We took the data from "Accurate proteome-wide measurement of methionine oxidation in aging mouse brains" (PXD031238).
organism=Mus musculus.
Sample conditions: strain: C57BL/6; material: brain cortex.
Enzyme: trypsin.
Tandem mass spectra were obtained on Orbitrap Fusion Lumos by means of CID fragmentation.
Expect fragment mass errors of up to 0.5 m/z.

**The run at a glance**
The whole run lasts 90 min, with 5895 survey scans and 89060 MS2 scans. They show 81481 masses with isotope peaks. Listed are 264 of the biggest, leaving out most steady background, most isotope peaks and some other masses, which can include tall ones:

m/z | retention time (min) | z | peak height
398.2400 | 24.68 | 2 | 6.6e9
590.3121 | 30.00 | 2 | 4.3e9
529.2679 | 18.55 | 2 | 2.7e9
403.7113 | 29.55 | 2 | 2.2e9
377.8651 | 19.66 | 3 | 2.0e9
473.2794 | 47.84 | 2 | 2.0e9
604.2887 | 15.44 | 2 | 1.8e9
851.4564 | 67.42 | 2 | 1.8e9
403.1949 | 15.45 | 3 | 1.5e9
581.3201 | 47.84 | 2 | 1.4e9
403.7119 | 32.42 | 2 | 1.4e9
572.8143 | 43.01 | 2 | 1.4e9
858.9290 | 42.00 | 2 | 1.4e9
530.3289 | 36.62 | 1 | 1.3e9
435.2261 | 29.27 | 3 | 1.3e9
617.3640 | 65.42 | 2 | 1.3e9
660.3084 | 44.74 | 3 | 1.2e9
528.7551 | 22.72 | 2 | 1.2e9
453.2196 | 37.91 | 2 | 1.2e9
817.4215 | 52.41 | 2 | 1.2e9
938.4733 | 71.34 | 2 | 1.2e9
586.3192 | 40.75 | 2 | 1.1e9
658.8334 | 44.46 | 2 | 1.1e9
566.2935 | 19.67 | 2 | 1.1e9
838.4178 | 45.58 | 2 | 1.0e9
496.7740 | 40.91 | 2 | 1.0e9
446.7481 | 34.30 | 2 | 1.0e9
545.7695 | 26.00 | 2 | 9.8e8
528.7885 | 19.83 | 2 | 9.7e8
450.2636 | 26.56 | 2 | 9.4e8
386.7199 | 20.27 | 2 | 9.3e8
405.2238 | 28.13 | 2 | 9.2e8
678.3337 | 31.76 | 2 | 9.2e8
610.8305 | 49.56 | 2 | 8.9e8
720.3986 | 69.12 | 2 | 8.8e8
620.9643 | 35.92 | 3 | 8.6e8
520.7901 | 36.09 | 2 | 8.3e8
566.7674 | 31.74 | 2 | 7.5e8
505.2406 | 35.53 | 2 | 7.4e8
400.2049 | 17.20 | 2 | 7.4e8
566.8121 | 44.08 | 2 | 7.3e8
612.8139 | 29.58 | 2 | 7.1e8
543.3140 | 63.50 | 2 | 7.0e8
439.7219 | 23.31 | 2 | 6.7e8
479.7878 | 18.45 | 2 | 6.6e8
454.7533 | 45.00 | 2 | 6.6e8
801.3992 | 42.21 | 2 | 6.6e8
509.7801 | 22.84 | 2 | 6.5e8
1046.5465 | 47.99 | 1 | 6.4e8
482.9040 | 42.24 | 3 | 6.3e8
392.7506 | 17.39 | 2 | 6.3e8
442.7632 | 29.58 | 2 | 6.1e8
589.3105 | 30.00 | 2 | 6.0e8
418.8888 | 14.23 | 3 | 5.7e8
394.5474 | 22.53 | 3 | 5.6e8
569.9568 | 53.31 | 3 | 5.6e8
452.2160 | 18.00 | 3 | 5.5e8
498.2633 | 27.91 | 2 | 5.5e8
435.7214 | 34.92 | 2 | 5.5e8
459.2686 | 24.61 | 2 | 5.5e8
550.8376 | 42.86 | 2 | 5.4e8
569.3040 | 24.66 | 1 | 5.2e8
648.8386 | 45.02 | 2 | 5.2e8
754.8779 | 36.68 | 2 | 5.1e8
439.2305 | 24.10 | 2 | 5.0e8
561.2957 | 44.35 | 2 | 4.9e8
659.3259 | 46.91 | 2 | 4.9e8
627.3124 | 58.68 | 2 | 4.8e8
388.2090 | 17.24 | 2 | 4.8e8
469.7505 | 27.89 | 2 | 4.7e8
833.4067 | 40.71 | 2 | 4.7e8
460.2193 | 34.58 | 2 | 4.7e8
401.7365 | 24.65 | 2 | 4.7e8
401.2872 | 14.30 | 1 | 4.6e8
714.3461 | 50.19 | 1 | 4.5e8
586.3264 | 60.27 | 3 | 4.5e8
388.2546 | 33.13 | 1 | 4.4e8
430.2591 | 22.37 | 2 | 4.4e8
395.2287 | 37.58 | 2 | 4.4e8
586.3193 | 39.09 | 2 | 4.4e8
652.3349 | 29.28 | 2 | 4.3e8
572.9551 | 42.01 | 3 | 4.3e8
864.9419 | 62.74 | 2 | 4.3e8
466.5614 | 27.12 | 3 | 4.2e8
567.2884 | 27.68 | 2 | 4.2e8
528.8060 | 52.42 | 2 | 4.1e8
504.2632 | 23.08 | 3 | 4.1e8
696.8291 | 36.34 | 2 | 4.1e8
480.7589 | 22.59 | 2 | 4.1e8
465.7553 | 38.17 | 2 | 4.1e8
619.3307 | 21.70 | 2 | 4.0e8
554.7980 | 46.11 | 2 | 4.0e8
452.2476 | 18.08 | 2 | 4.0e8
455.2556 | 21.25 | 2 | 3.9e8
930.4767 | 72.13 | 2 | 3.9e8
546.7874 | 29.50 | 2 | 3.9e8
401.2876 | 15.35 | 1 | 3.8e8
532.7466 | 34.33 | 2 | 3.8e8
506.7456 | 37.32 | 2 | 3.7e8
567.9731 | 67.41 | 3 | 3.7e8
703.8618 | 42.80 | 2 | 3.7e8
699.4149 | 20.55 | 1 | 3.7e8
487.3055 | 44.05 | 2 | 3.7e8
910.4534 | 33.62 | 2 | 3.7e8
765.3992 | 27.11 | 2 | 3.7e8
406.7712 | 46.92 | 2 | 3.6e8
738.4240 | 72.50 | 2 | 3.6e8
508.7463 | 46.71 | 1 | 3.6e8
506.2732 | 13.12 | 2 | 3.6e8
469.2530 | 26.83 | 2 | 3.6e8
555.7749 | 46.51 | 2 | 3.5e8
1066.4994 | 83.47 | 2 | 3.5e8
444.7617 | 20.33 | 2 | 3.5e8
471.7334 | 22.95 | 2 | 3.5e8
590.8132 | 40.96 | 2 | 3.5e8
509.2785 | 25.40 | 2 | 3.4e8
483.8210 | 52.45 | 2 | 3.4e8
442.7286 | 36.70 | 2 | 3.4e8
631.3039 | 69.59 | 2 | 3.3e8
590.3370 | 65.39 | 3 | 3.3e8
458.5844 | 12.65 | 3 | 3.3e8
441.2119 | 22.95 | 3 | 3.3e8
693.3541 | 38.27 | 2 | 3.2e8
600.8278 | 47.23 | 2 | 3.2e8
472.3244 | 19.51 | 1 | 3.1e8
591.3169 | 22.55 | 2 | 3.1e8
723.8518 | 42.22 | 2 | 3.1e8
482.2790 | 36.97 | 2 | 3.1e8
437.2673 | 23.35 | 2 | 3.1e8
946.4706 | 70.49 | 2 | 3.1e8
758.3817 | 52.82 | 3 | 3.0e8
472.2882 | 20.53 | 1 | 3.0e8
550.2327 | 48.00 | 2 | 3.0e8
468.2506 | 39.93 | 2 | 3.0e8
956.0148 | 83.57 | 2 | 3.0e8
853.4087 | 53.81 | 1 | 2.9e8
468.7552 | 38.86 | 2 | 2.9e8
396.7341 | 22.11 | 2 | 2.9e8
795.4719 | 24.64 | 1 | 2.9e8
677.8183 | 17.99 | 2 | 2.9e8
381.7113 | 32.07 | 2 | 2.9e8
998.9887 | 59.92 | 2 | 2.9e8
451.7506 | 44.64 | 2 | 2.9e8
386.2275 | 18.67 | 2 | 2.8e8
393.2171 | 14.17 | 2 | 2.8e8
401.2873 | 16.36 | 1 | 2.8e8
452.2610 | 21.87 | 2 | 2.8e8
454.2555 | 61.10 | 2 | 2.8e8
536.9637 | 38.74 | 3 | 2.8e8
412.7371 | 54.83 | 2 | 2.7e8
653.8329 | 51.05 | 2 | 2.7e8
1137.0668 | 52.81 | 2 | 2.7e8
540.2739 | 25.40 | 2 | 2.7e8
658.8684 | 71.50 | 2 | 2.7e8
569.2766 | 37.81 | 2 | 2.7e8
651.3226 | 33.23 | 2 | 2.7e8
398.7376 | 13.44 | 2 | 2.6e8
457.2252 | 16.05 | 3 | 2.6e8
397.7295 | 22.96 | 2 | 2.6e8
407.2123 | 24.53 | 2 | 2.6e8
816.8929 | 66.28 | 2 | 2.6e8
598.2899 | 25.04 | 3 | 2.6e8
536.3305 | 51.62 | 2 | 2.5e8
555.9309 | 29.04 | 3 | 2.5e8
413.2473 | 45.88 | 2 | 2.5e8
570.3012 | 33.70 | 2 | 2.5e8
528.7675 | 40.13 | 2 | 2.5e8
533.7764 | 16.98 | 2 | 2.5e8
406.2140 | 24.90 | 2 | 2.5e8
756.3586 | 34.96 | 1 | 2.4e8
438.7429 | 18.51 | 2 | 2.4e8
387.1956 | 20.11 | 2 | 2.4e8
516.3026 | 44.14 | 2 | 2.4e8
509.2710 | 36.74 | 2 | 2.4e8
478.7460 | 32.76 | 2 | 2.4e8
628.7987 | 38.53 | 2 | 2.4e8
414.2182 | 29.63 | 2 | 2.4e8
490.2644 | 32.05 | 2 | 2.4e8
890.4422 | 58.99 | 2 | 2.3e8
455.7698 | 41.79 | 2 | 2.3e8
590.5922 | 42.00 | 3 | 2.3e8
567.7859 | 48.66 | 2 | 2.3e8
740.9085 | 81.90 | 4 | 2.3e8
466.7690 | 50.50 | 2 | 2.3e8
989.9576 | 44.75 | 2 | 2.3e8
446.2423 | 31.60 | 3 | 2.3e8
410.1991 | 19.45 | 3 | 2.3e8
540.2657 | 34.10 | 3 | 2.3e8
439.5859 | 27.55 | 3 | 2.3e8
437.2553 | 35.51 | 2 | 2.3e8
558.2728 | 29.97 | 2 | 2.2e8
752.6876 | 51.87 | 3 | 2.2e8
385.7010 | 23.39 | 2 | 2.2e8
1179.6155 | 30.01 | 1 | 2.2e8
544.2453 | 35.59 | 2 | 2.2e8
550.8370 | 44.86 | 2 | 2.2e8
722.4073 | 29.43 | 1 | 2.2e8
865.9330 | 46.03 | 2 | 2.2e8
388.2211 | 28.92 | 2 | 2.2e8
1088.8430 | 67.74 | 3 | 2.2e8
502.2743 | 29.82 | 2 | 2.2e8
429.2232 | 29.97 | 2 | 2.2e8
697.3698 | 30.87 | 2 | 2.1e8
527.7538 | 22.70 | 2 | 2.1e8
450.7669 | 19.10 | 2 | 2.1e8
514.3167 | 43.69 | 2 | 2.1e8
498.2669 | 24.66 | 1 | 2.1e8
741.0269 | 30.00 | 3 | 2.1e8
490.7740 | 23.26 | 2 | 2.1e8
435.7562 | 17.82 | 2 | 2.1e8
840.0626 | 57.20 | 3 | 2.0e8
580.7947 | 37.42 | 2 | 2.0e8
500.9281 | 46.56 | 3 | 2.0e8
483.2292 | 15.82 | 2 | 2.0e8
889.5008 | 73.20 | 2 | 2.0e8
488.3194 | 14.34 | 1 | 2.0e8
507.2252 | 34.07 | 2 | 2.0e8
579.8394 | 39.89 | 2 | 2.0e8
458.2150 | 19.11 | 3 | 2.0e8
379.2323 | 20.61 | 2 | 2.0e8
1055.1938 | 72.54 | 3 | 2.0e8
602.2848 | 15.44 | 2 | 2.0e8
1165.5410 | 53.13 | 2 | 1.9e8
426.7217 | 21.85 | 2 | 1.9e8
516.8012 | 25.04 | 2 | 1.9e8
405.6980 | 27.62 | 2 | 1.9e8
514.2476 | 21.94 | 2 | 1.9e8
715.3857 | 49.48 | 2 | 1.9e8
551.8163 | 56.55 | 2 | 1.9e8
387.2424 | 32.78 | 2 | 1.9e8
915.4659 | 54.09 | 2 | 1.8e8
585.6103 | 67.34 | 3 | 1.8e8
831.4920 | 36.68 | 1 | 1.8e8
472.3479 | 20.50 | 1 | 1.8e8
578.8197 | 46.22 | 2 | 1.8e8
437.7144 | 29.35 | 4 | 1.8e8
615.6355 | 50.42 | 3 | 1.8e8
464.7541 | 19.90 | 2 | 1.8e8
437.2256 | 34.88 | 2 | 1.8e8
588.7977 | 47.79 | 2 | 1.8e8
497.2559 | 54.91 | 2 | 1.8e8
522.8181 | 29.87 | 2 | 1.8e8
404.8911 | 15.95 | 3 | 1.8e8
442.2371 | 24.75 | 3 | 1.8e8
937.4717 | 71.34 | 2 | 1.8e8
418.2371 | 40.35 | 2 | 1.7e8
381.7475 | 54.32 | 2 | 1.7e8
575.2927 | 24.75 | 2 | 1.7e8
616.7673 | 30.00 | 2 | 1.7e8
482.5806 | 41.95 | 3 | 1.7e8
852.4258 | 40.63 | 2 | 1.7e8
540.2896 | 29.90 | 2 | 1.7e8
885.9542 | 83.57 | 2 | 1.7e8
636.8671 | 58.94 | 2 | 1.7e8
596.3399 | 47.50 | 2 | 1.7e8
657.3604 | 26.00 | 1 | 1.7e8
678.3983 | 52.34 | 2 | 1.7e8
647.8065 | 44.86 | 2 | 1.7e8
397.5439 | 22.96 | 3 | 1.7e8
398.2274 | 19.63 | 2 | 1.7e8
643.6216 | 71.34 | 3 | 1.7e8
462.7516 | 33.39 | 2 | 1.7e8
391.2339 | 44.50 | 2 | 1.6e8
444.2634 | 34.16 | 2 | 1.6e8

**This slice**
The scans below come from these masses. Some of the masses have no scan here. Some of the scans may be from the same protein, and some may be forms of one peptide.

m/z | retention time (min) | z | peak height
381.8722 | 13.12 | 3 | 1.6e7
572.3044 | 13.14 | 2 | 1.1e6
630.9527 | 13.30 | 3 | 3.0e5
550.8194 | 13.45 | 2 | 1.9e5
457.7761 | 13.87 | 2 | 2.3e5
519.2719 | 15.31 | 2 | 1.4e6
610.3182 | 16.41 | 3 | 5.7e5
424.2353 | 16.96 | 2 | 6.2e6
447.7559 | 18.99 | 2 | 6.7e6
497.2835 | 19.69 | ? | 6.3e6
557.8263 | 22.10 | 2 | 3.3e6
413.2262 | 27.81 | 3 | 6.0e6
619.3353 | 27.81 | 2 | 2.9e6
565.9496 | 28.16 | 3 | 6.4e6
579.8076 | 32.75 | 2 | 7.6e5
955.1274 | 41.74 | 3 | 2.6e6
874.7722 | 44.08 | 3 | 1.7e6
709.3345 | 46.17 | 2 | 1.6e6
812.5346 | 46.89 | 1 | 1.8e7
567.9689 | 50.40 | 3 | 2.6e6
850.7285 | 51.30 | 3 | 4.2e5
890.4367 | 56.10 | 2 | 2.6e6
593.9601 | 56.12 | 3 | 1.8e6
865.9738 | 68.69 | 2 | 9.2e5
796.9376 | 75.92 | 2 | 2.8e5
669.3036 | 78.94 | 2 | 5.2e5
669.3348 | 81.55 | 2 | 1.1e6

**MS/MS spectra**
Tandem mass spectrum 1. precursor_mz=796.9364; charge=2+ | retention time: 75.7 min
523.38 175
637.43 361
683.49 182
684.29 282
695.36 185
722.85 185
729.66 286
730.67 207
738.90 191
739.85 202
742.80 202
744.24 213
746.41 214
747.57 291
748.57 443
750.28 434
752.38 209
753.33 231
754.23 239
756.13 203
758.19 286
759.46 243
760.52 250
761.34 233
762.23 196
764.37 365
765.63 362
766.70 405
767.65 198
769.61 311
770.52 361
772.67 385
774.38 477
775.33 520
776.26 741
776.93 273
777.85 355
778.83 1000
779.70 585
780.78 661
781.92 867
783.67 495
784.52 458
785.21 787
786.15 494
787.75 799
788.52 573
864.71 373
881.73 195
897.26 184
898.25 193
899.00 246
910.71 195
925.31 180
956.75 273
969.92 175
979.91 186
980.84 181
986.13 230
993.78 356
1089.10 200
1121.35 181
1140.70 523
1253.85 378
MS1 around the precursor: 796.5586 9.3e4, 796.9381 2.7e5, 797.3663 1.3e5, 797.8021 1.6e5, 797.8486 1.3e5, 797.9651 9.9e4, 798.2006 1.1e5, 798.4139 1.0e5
Assigned peaks:
523.38	y4
637.43	y5 +N
750.28	y6 +I
864.71	y7 +N
993.78	y8 +E
1140.70	y9 +F
1253.85	y10 +I
684.29	y11++ +I
729.66	b6
956.75	b8 +NI
Top hit: LLIIFENINDNFK
Posterior probability: 0.99
Not ruled out: none in contention
From: Armadillo repeat-containing X-linked protein 3 (Armcx3, Q8BHS6)

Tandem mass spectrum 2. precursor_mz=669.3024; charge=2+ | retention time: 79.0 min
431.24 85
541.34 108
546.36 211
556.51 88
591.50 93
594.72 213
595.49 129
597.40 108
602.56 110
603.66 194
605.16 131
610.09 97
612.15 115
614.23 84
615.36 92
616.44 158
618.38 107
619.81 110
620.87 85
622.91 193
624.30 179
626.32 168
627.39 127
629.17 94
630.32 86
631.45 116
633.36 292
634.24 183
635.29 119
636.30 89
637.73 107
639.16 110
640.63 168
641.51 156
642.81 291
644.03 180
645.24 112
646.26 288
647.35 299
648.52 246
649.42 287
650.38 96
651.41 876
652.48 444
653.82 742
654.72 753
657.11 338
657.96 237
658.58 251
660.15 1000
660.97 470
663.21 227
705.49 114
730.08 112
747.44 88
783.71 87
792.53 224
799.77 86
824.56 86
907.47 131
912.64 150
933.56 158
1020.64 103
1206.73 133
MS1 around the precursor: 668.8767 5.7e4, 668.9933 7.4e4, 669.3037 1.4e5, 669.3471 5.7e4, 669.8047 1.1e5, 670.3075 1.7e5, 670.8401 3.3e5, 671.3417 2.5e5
Assigned peaks:
591.50	y4
705.49	y5 +N
792.53	y6 +S
907.47	y7 +D
431.24	b4
546.36	b5 +D
633.36	b6 +S
747.44	b7 +N
933.56	b8 +W
1206.73	b10 +SW
615.36	b6-H2O
1020.64	y8 or b9
660.15	p-H2O++
Top hit: STELDSNWSWL
Posterior probability: 0.99
Not ruled out: none in contention
From: ADP-ribosylation factor GTPase-activating protein 2 (Arfgap2, Q99K28)

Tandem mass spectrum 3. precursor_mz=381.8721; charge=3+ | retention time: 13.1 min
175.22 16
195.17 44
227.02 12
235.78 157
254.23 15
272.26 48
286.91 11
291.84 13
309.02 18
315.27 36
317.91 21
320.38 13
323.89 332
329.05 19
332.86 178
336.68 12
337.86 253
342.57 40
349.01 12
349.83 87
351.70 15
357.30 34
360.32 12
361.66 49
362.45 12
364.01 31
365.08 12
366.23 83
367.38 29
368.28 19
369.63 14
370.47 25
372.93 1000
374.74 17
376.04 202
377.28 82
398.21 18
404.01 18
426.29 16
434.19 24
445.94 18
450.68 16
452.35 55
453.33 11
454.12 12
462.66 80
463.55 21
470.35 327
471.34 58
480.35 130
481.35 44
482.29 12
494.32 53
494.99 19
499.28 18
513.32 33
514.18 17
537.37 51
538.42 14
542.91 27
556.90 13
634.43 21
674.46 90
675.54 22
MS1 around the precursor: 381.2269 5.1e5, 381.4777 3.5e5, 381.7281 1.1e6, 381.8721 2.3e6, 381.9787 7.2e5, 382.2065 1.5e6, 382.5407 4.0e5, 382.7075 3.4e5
Assigned peaks:
272.26	y2 +PR
470.35	y4 +PT
235.78	y4++
332.86	y6++ +GH
494.32	y9++ +PPE
480.35	b4
537.37	b5 +G
674.46	b6 +H
337.86	b6++
323.89	b9+++ or y6-H2O++
376.04	p-H2O+++
471.34	y4 isotope
481.35	b4 isotope
538.42	b5 isotope
675.54	b6 isotope
Top hit: RPPEGHPTPR
Posterior probability: 0.99
Not ruled out: none in contention
From: Caskin-1 (Caskin1, Q6P9K8)

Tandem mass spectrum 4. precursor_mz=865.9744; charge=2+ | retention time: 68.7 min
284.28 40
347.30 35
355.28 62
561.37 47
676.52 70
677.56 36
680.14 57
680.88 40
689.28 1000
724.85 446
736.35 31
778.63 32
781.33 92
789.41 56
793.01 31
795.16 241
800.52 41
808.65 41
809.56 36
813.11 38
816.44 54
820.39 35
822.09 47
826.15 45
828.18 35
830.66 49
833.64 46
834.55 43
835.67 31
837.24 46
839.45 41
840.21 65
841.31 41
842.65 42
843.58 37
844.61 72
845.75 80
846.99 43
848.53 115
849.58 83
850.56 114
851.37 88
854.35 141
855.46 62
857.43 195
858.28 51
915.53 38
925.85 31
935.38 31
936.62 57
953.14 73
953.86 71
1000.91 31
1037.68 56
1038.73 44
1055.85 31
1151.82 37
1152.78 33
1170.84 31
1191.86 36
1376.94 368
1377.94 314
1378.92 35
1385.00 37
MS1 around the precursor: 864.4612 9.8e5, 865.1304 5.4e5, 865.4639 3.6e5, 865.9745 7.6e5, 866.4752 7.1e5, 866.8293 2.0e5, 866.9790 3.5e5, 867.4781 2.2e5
Assigned peaks:
347.30	y3 +ATR
561.37	y5 +TI
789.41	y7 +LD
936.62	y8 +F
1151.82	y10 +NT
1376.94	y12 +PQ
689.28	y12++
724.85	y13++ +A
781.33	y14++ +L
284.28	b3 +GLL
355.28	b4 +A
1055.85	b10
1170.84	b11 +D
1385.00	b13 +TI
778.63	b8-NH3
1377.94	y12 isotope
Top hit: GLLAPQNTFLDTIATR
Posterior probability: 0.99
Not ruled out: none in contention
From: Voltage-gated inwardly rectifying potassium channel KCNH3 (Kcnh3, Q9WVJ0) (or a close relative)

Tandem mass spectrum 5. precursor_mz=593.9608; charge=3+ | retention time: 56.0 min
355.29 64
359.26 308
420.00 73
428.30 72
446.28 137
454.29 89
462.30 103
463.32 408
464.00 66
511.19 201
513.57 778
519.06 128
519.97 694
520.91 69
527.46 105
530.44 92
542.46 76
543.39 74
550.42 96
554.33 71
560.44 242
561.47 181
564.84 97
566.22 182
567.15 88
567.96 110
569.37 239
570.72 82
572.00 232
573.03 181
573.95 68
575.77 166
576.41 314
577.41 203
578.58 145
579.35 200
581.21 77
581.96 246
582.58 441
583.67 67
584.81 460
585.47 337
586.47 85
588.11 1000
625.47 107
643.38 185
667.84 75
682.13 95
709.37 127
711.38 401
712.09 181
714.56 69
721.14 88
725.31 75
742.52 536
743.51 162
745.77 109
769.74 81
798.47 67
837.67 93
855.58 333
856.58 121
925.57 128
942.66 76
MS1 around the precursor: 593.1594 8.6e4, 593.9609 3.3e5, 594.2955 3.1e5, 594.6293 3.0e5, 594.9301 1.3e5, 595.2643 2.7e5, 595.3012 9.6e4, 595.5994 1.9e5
Assigned peaks:
359.26	y3 +PSR
446.28	y4 +S
560.44	y5 +N
462.30	y8++ +SEM(+15.99)
519.06	y9++ +L
530.44	b5
643.38	b6 +L
742.52	b7 +V
855.58	b8 +L
942.66	b9 +S
714.56	a7
743.51	b7 isotope
856.58	b8 isotope
Top hit: TGLEELVLSEM(+15.99)NSPSR isolated at M+2
Posterior probability: 0.99
Not ruled out: none in contention
From: GRIP1-associated protein 1 (Gripap1, Q8VD04)

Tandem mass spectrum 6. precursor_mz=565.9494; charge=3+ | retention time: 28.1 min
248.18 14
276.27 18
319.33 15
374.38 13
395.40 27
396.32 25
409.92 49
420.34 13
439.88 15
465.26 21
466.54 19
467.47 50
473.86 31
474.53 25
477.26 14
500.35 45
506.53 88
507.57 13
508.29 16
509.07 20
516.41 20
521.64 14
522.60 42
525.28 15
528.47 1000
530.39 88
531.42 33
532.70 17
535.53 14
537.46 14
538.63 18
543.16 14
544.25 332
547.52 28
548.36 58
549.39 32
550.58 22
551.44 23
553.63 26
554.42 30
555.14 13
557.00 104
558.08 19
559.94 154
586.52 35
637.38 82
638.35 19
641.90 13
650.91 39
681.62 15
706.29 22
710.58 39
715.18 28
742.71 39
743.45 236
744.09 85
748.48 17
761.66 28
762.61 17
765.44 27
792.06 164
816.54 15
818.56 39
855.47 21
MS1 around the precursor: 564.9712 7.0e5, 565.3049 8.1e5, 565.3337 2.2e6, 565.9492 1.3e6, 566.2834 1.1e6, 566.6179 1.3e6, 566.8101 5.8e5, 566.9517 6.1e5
Assigned peaks:
557.00	y9++
818.56	b8
409.92	b8++
530.39	b10++ +IQ
Top hit: LPGQEGVHIQPM(+15.99)SER isolated at M+2
Posterior probability: 0.30
Not ruled out: none of these, probability 0.70
From: Prickle-like protein 2 (Prickle2, Q80Y24), if the peptide is right

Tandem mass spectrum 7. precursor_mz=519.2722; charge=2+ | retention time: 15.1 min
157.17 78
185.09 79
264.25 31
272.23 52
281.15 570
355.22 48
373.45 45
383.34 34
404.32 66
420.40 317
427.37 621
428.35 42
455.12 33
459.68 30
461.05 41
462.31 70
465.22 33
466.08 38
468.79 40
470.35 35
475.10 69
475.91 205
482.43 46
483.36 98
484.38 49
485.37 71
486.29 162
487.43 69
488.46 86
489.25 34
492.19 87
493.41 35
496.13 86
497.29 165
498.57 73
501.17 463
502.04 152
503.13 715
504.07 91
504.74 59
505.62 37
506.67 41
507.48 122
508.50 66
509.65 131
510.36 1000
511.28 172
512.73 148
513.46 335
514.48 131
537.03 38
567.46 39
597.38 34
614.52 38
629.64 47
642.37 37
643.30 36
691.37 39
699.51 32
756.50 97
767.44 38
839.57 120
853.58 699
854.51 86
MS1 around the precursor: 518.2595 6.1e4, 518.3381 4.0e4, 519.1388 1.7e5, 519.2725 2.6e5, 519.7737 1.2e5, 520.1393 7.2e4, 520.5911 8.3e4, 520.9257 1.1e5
Assigned peaks:
404.32	y4
642.37	y6 +TH
699.51	y7 +G
756.50	y8 +G
853.58	y9 +P
427.37	y9++
475.91	y10++ +P
185.09	b2 +SP
497.29	b6
691.37	b8 +HG
264.25	b3-H2O
157.17	a2
510.36	p-H2O++
854.51	y9 isotope
Top hit: SPPGGTHGSLK
Posterior probability: 0.99
Not ruled out: none in contention
From: Adhesion G protein-coupled receptor L1 (Adgrl1, Q80TR1)

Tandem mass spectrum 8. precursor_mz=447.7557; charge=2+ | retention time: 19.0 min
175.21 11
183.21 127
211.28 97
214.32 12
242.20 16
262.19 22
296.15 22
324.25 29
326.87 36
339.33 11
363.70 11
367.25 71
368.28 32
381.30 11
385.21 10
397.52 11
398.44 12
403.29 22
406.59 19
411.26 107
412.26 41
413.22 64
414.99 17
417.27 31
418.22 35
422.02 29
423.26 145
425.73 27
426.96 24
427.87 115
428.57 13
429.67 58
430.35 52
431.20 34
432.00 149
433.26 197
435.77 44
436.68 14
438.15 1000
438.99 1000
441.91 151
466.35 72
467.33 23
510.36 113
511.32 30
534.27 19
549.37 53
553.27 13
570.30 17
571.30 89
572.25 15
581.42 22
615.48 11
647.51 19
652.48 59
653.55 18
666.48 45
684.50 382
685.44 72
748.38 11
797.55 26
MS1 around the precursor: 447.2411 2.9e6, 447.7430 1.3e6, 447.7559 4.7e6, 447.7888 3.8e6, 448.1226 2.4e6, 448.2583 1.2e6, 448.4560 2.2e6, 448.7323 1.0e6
Assigned peaks:
571.30	y5
684.50	y6 +L
797.55	y7 +I
211.28	b2 +PI
324.25	b3 +L
510.36	b5 +GE
367.25	y3-H2O
666.48	y6-H2O
183.21	a2
511.32	b5 isotope
572.25	y5 isotope
685.44	y6 isotope
Top hit: PILGEHTK
Posterior probability: 0.99
Not ruled out: none in contention
From: Sodium/calcium exchanger 1 (Slc8a1, G3X9J1)

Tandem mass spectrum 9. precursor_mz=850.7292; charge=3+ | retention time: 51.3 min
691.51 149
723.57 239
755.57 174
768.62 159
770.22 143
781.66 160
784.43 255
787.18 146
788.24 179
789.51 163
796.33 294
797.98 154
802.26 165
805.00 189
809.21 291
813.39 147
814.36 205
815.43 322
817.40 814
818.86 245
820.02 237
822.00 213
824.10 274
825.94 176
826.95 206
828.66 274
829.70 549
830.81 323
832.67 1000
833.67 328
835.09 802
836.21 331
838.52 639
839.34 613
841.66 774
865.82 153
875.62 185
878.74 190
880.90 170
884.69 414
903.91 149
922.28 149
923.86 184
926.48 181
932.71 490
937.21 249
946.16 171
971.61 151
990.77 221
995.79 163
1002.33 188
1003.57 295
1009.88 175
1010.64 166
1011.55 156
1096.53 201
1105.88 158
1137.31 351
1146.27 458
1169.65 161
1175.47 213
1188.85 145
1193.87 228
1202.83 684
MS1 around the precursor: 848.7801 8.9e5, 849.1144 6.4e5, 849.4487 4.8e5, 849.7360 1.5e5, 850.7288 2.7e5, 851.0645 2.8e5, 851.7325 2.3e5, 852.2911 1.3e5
Assigned peaks:
788.24	y7
875.62	y8 +S
691.51	y12++
797.98	y14++ +NV
1175.47	y21++
1169.65	b11
723.57	b13++ +EF
838.52	b15++ +DD
946.16	b17++ +SQ
1096.53	b20++ +DN(+0.98)A
1146.27	b21++ +V
1202.83	b22++ +L
Top hit: SIVNNGHSFNVEFDDSQDN(+0.98)AVLK
Posterior probability: 0.75
Not ruled out: SIVNNGHSFNVEFDDSQ(+0.98)DNAVLK, probability 0.15; none of these, probability 0.10
From: Carbonic anhydrase 2 (Ca2, P00920)

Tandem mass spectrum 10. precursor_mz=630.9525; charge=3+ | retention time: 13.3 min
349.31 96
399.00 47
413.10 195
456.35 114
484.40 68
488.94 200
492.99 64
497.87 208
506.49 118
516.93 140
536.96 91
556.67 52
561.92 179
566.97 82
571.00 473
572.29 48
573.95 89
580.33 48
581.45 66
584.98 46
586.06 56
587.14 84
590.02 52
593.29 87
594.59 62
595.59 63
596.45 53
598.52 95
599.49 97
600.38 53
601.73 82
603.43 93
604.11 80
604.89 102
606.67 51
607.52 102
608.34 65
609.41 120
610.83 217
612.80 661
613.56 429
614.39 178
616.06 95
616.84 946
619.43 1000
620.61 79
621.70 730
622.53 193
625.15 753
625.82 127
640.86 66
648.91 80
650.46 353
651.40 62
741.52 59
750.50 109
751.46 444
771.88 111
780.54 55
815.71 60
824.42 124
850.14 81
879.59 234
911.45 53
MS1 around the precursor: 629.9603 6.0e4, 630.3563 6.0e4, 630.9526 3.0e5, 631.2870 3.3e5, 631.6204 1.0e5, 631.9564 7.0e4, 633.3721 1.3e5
Assigned peaks:
349.31	y3 +SSR
506.49	y4 +R(+0.98)
593.29	y5 +S
650.46	y6 +G
751.46	y7 +T
879.59	y8 +Q
598.52	y11++ +QST
780.54	y15++
824.42	b8
911.45	b9 +S
456.35	b9++
571.00	b11++ +TQ
621.70	b12++ +T
815.71	b16++
497.87	b10-H2O++
561.92	b11-H2O++
850.14	b17-H2O++
625.15	p-H2O+++
651.40	y6 isotope
Top hit: HGHSGYGQSTQTGSR(+0.98)SSR
Posterior probability: 0.90
Not ruled out: none in contention
From: Filaggrin-2 (FLG2, Q5D862, Homo sapiens), a common contaminant

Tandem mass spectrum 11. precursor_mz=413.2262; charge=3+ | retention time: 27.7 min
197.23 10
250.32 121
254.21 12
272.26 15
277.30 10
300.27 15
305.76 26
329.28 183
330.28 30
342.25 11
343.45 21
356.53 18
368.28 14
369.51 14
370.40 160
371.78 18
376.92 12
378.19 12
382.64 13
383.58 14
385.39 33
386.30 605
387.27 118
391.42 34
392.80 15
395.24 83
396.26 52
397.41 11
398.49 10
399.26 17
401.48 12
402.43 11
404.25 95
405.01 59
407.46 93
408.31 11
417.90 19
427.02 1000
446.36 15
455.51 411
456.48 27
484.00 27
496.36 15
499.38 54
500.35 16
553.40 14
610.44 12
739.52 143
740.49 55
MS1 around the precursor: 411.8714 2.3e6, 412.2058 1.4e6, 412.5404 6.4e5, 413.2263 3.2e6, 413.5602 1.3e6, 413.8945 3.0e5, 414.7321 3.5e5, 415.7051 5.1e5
Assigned peaks:
329.28	y3 +GPR
386.30	y4 +G
499.38	y5 +L
250.32	y5++
343.45	y7++ +GE
739.52	b7
370.40	b7++
427.02	b8++ +L
455.51	b9++ +G
407.46	p-H2O+++
387.27	y4 isotope
500.35	y5 isotope
740.49	b7 isotope
Top hit: RPEIGGELGGPR
Posterior probability: 0.99
Not ruled out: none in contention
From: Sodium/calcium exchanger 1 (Slc8a1, G3X9J1)

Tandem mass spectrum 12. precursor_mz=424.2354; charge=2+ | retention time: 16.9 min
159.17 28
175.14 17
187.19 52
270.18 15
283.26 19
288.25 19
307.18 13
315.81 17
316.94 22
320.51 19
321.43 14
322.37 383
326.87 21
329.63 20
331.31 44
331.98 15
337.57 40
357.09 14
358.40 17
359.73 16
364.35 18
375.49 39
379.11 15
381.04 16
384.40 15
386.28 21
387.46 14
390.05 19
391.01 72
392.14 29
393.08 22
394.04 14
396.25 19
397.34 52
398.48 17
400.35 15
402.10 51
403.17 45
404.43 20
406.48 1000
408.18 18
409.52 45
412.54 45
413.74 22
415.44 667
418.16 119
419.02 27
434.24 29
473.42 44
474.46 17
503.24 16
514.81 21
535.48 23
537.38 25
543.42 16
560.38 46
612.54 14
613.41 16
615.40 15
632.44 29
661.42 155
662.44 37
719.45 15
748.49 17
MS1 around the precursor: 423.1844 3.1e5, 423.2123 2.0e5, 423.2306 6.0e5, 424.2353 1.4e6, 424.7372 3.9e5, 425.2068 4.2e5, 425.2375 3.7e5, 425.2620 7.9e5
Assigned peaks:
473.42	y4
661.42	y6 +TS
331.31	y6++
187.19	b2 +VS
322.37	y6-H2O++
159.17	a2
415.44	p-H2O++
474.46	y4 isotope
662.44	y6 isotope
Top hit: VSTSGQIR
Posterior probability: 0.98
Not ruled out: none in contention
From: Diacylglycerol kinase delta (Dgkd, E9PUQ8)

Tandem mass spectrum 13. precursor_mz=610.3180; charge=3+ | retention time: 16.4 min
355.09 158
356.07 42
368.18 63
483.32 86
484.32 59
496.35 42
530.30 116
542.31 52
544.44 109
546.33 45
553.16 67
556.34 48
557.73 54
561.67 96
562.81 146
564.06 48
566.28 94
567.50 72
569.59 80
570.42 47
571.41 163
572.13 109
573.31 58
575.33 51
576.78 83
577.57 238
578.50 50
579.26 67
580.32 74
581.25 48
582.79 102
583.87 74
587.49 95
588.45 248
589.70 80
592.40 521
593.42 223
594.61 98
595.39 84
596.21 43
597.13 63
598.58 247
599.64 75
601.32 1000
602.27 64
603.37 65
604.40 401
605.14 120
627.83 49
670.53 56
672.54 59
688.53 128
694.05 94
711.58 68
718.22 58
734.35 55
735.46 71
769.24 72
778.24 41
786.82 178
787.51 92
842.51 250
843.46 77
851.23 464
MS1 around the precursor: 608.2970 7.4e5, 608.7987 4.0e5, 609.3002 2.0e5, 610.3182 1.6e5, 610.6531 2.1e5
Assigned peaks:
601.32	y6
672.54	y7 +A
571.41	y11++
851.23	y17++
587.49	b6
688.53	b7 +T
530.30	b5 or y5
694.05	y14++ or b14++
604.40	p-H2O+++
602.27	y6 isotope
Top hit: KQSVSGTPEENAASAKPK
Posterior probability: 0.90
Not ruled out: none in contention
From: A-kinase anchor protein 6 (Akap6, Q2VEB4)

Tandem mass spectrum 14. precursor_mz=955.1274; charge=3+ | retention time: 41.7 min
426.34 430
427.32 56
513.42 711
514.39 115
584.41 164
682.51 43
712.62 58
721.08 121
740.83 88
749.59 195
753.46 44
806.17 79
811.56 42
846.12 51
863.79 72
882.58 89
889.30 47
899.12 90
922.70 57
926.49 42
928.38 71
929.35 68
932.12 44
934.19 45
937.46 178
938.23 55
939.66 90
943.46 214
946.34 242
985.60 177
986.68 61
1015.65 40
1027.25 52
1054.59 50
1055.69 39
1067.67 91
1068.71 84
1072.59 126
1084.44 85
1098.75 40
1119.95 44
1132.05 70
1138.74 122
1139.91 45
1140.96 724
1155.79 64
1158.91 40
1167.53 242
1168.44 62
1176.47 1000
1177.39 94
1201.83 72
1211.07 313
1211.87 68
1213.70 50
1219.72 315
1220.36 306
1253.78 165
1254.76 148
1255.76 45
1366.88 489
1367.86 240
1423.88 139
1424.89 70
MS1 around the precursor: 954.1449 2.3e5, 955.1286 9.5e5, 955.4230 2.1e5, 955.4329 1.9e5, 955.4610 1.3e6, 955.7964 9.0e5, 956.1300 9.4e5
Assigned peaks:
426.34	y4
513.42	y5 +S
584.41	y6 +A
811.56	y8 +NL
939.66	y9 +Q
1068.71	y10 +E
1155.79	y11 +S
721.08	y14++ +PST
749.59	y15++ +G
806.17	y16++ +L
863.79	y17++ +D
682.51	b7
753.46	b8 +A
882.58	b9 +E
1067.67	b11 +GQ
1138.74	b12 +A
1253.78	b13 +D
1366.88	b14 +L
1423.88	b15 +G
1027.25	b21++
1084.44	b22++ +N
1140.96	b23++ +L
1176.47	b24++ +A
1219.72	b25++ +S
846.12	b18-H2O++
427.32	y4 isotope
514.39	y5 isotope
1139.91	b12 isotope
1254.76	b13 isotope
1367.86	b14 isotope
1424.89	b15 isotope
Top hit: LPSGPTEAEGQADLGPSTSEQNLASPGPR
Posterior probability: 0.99
Not ruled out: none in contention
From: C2 calcium-dependent domain-containing protein 4C (C2cd4c, Q5HZI2)

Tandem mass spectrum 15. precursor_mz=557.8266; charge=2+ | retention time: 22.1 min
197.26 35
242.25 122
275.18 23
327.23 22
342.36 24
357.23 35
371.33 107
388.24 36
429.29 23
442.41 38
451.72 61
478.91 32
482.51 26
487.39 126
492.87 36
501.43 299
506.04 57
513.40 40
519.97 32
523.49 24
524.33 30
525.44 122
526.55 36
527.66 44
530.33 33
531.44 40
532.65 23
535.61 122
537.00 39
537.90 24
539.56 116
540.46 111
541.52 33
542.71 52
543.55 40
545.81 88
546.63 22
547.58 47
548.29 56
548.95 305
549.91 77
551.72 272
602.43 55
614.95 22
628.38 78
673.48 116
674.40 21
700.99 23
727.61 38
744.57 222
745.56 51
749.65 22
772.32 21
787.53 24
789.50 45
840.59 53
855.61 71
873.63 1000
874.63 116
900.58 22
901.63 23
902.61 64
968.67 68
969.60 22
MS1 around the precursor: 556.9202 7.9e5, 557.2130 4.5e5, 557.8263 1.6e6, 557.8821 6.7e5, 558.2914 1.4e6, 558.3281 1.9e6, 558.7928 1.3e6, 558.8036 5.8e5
Assigned peaks:
275.18	y2 +QK
487.39	y4 +VI
602.43	y5 +D
673.48	y6 +A
744.57	y7 +A
873.63	y8 +E
501.43	y9++ +K
242.25	b2 +IK
371.33	b3 +E
442.41	b4 +A
513.40	b5 +A
628.38	b6 +D
840.59	b8 +VI
968.67	b9 +Q
855.61	y8-H2O
548.95	p-H2O++
674.40	y6 isotope
745.56	y7 isotope
874.63	y8 isotope
969.60	b9 isotope
Top hit: IKEAADVIQK
Posterior probability: 0.99
Not ruled out: none in contention
From: Exocyst complex component 5 (Exoc5, Q3TPX4)

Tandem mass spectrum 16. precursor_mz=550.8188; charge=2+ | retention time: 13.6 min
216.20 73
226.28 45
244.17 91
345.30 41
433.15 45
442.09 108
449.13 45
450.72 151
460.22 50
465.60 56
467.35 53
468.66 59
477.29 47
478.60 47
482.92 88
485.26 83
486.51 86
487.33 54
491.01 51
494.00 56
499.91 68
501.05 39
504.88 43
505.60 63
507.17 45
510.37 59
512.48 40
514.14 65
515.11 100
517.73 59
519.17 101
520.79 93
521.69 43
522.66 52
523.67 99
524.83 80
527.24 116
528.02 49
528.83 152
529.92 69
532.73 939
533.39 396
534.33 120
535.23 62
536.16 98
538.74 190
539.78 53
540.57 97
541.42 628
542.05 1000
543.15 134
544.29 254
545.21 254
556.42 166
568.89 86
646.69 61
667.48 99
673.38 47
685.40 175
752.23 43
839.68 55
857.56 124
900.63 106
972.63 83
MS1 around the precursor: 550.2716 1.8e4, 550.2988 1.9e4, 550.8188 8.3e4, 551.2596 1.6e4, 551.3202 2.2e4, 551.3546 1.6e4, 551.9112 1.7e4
Assigned peaks:
244.17	y2 +PK
556.42	y5 +PSK
685.40	y6 +E
900.63	y8 +SK
450.72	y8++
545.21	b5
857.56	b8 +PSK
226.28	y2-H2O
667.48	y6-H2O
527.24	b5-H2O
542.05	p-H2O++
Top hit: SLSKEPSKPK
Posterior probability: 0.99
Not ruled out: none in contention
From: Neurofilament heavy polypeptide (Nefh, P19246)

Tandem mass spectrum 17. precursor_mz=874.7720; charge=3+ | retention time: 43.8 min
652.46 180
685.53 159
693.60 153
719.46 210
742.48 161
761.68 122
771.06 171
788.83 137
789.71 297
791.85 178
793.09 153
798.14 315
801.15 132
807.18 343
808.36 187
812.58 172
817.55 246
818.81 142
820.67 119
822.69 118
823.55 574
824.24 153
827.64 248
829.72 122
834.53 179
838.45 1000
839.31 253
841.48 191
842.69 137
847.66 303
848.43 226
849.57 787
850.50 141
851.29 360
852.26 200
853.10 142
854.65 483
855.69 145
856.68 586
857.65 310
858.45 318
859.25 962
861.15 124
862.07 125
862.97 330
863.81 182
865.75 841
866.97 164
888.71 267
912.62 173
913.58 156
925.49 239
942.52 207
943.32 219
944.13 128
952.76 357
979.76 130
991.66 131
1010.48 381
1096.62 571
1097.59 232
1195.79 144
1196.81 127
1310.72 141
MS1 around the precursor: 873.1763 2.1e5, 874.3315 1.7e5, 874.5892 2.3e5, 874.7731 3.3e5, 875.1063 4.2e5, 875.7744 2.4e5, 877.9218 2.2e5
Assigned peaks:
719.46	y7
847.66	y8 +Q
1010.48	y9 +Y
801.15	y15++
849.57	y16++ +P
851.29	y24+++
925.49	b9
807.18	b16++
888.71	b17++ +Y
952.76	b18++ +Q
798.14	b16-H2O++
Top hit: AKEPDTGPEPPPPLSVYQN(+0.98)GTATVR
Posterior probability: 0.70
Not ruled out: none of these, probability 0.30
From: Caskin-1 (Caskin1, Q6P9K8), if the peptide is right

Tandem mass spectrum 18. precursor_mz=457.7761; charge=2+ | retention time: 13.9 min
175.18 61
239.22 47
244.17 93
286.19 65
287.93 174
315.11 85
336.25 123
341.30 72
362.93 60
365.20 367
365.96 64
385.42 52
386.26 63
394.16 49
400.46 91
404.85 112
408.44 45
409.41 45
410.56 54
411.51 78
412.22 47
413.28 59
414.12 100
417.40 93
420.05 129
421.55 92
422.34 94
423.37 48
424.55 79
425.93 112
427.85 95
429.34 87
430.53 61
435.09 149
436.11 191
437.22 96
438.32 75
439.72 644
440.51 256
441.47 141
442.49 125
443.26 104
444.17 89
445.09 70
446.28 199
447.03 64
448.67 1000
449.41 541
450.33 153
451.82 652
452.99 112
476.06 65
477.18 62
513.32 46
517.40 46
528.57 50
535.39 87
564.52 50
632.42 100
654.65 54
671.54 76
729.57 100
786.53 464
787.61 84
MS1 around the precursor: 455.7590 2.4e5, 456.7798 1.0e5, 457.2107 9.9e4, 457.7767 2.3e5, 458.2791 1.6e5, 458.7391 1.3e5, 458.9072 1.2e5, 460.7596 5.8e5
Assigned peaks:
244.17	y2 +PK
341.30	y3 +P
535.39	y5 +PP
632.42	y6 +P
729.57	y7 +P
365.20	y7++
786.53	y8 +G
671.54	b7
517.40	y5-H2O
448.67	p-H2O++
787.61	y8 isotope
Top hit: KGPPPPPPK
Posterior probability: 0.99
Not ruled out: none in contention
From: Caskin-1 (Caskin1, Q6P9K8) (or a close relative)

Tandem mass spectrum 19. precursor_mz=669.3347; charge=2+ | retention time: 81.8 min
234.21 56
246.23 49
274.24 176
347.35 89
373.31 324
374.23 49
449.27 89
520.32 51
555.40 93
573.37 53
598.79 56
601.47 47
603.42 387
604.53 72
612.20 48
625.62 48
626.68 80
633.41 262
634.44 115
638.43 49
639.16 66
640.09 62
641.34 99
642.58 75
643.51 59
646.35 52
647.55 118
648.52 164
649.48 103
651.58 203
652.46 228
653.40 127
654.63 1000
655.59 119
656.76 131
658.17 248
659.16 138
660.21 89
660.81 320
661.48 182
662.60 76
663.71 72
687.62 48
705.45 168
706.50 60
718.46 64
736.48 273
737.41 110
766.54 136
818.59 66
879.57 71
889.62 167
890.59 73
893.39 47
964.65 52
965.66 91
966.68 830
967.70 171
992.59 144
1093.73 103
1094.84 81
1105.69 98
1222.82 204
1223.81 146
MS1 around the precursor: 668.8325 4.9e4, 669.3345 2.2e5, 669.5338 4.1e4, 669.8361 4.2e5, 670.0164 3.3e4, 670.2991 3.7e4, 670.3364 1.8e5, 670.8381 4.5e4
Assigned peaks:
449.27	y4
520.32	y5 +A
633.41	y6 +L
705.45	b6
818.59	b7 +L
889.62	b8 +A
1093.73	b10 +GF
1222.82	b11 +E
687.62	b6-H2O
660.81	p-H2O++
634.44	y6 isotope
706.50	b6 isotope
890.59	b8 isotope
1094.84	b10 isotope
1223.81	b11 isotope
Top hit: EIVTN(+0.98)FLAGFEP
Posterior probability: 0.55
Not ruled out: none of these, probability 0.45
From: ATP synthase F(1) complex subunit alpha, mitochondrial (Atp5f1a, Q03265), if the peptide is right

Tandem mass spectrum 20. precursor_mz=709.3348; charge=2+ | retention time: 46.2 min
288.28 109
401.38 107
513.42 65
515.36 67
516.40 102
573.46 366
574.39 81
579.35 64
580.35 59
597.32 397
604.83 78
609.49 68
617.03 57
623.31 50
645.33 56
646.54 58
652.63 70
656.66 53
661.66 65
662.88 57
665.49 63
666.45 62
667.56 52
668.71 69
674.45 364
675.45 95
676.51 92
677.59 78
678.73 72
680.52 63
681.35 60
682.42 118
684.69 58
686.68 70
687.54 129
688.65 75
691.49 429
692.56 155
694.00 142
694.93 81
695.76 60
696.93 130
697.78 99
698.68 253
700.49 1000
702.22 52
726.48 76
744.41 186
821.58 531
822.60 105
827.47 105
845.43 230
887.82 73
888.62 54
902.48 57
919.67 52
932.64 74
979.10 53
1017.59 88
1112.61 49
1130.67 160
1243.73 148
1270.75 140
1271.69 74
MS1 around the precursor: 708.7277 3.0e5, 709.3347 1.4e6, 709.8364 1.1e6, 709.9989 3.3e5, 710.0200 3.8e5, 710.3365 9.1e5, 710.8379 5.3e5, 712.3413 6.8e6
Assigned peaks:
288.28	y2 +LR
401.38	y3 +I
516.40	y4 +D
573.46	y5 +G
674.45	y6 +T
821.58	y7 +F
597.32	b5
744.41	b6 +F
845.43	b7 +T
902.48	b8 +G
1017.59	b9 +D
1130.67	b10 +I
1243.73	b11 +L
932.64	y8-H2O
579.35	b5-H2O
726.48	b6-H2O
827.47	b7-H2O
1112.61	b10-H2O
700.49	p-H2O++
574.39	y5 isotope
675.45	y6 isotope
822.60	y7 isotope
Top hit: KTSC[+47.9847]EFTGDILR
Posterior probability: 0.35
Not ruled out: none of these, probability 0.65
From: V-type proton ATPase subunit B, brain isoform (Atp6v1b2, P62814), if the peptide is right

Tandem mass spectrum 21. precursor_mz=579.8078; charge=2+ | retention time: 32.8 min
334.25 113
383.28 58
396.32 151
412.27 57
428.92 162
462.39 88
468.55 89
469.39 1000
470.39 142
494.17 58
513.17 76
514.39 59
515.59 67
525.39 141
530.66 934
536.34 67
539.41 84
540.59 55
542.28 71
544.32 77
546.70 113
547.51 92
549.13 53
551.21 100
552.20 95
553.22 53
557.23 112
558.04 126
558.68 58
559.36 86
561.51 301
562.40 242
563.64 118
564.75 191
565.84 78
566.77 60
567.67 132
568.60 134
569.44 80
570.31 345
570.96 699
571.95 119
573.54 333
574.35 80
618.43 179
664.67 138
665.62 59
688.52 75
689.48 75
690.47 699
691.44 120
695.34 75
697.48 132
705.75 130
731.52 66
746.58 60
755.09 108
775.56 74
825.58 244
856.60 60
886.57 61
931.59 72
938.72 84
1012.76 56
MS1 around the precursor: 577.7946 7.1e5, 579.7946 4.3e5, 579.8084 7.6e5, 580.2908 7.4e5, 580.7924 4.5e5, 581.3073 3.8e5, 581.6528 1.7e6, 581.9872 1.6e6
Assigned peaks:
469.39	y4
697.48	y6 +LD
825.58	y7 +Q
938.72	y8 +L
573.54	b5
688.52	b6 +D
470.39	y4 isotope
574.35	b5 isotope
Top hit: M(+15.99)ALQLDPPQK isolated at M+2
Posterior probability: 0.98
Not ruled out: none in contention
From: Diacylglycerol kinase delta (Dgkd, E9PUQ8)

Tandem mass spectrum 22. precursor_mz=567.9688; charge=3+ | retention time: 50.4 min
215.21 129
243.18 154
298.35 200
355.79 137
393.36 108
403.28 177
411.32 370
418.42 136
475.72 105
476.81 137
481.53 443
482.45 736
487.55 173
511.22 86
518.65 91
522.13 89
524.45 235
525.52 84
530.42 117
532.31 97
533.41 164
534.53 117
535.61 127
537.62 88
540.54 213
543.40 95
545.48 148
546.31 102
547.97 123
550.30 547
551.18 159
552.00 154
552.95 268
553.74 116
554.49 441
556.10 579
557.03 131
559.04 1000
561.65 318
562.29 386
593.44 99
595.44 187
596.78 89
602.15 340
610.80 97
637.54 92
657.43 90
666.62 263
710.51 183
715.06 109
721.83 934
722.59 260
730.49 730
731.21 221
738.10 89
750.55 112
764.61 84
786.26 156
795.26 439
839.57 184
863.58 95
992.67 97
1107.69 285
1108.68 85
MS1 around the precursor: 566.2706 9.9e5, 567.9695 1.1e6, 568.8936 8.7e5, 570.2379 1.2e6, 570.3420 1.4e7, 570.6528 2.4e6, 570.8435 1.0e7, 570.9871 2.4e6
Assigned peaks:
411.32	y3 +HVR
482.45	y4 +A
595.44	y5 +I
298.35	y5++
710.51	y6 +D
839.57	y7 +E
476.81	y8++ +L
533.41	y9++ +L
602.15	y10++ +H
666.62	y11++ +E
730.49	y12++ +Q
795.26	y13++ +E
243.18	b2 +LE
750.55	b6
863.58	b7 +L
992.67	b8 +E
1107.69	b9 +D
554.49	b9++
715.06	b12++ +IAH
764.61	b13++ +V
393.36	y3-H2O
545.48	b9-H2O++
215.21	a2
637.54	b11-H2O++ or b5
562.29	p-H2O+++
1108.68	b9 isotope
Top hit: LEQEHLLEDIAHVR
Posterior probability: 0.99
Not ruled out: none in contention
From: Neurofilament heavy polypeptide (Nefh, P19246)

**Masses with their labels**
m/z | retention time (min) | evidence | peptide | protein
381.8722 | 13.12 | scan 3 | RPPEGHPTPR | Caskin1
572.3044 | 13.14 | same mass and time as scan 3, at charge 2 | RPPEGHPTPR | Caskin1
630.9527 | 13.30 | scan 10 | HGHSGYGQSTQTGSR(+0.98)SSR | FLG2 of Homo sapiens, a contaminant
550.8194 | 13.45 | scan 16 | SLSKEPSKPK | Nefh
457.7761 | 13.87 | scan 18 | KGPPPPPPK | Caskin1 (or a close relative)
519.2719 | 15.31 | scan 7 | SPPGGTHGSLK | Adgrl1
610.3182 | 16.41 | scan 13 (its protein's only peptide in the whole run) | KQSVSGTPEENAASAKPK | Akap6 (rests on one peptide)
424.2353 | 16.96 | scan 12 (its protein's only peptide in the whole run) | VSTSGQIR | Dgkd (rests on one peptide)
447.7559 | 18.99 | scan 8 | PILGEHTK | Slc8a1
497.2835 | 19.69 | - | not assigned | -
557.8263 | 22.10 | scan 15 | IKEAADVIQK | Exoc5
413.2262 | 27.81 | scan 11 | RPEIGGELGGPR | Slc8a1
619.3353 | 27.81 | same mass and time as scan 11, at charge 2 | RPEIGGELGGPR | Slc8a1
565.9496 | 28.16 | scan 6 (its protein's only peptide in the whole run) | LPGQEGVHIQPM(+15.99)SER isolated at M+2 (only a guess) | Prickle2, if the peptide is right (rests on one peptide)
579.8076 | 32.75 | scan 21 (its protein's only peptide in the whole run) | M(+15.99)ALQLDPPQK isolated at M+2 | Dgkd (rests on one peptide)
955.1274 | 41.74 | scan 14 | LPSGPTEAEGQADLGPSTSEQNLASPGPR | C2cd4c
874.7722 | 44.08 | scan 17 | AKEPDTGPEPPPPLSVYQN(+0.98)GTATVR (uncertain) | Caskin1, if the peptide is right
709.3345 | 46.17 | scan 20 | KTSC[+47.9847]EFTGDILR (only a guess) | Atp6v1b2, if the peptide is right
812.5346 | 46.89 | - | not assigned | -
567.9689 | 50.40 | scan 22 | LEQEHLLEDIAHVR | Nefh
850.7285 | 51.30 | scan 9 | SIVNNGHSFNVEFDDSQDN(+0.98)AVLK (site uncertain) | Ca2
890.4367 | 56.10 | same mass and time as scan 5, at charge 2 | TGLEELVLSEM(+15.99)NSPSR isolated at M+2 | Gripap1
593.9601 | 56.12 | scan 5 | TGLEELVLSEM(+15.99)NSPSR isolated at M+2 | Gripap1
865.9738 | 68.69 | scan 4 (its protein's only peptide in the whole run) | GLLAPQNTFLDTIATR | Kcnh3 (or a close relative) (rests on one peptide)
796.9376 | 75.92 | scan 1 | LLIIFENINDNFK | Armcx3
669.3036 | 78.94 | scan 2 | STELDSNWSWL | Arfgap2
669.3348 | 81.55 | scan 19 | EIVTN(+0.98)FLAGFEP (uncertain) | Atp5f1a, if the peptide is right

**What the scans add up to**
- Scans 3 and 18: 2 peptides of Caskin-1 (Caskin1, Q6P9K8). These scans cover residues 945-953 and 1024-1033 of its 1431 residues. 1 of the peptides could also come from a close relative. Scan 17 may belong here too.
- Scans 8 and 11: 2 peptides of Sodium/calcium exchanger 1 (Slc8a1, G3X9J1). These scans cover residues 701-708 and 927-938 of its 970 residues.
- Scans 12 and 21: 2 peptides of Diacylglycerol kinase delta (Dgkd, E9PUQ8). These scans cover residues 43-50 and 1062-1071 of its 1220 residues.
- Scans 16 and 22: 2 peptides of Neurofilament heavy polypeptide (Nefh, P19246). These scans cover residues 167-180 and 1050-1059 of its 1090 residues.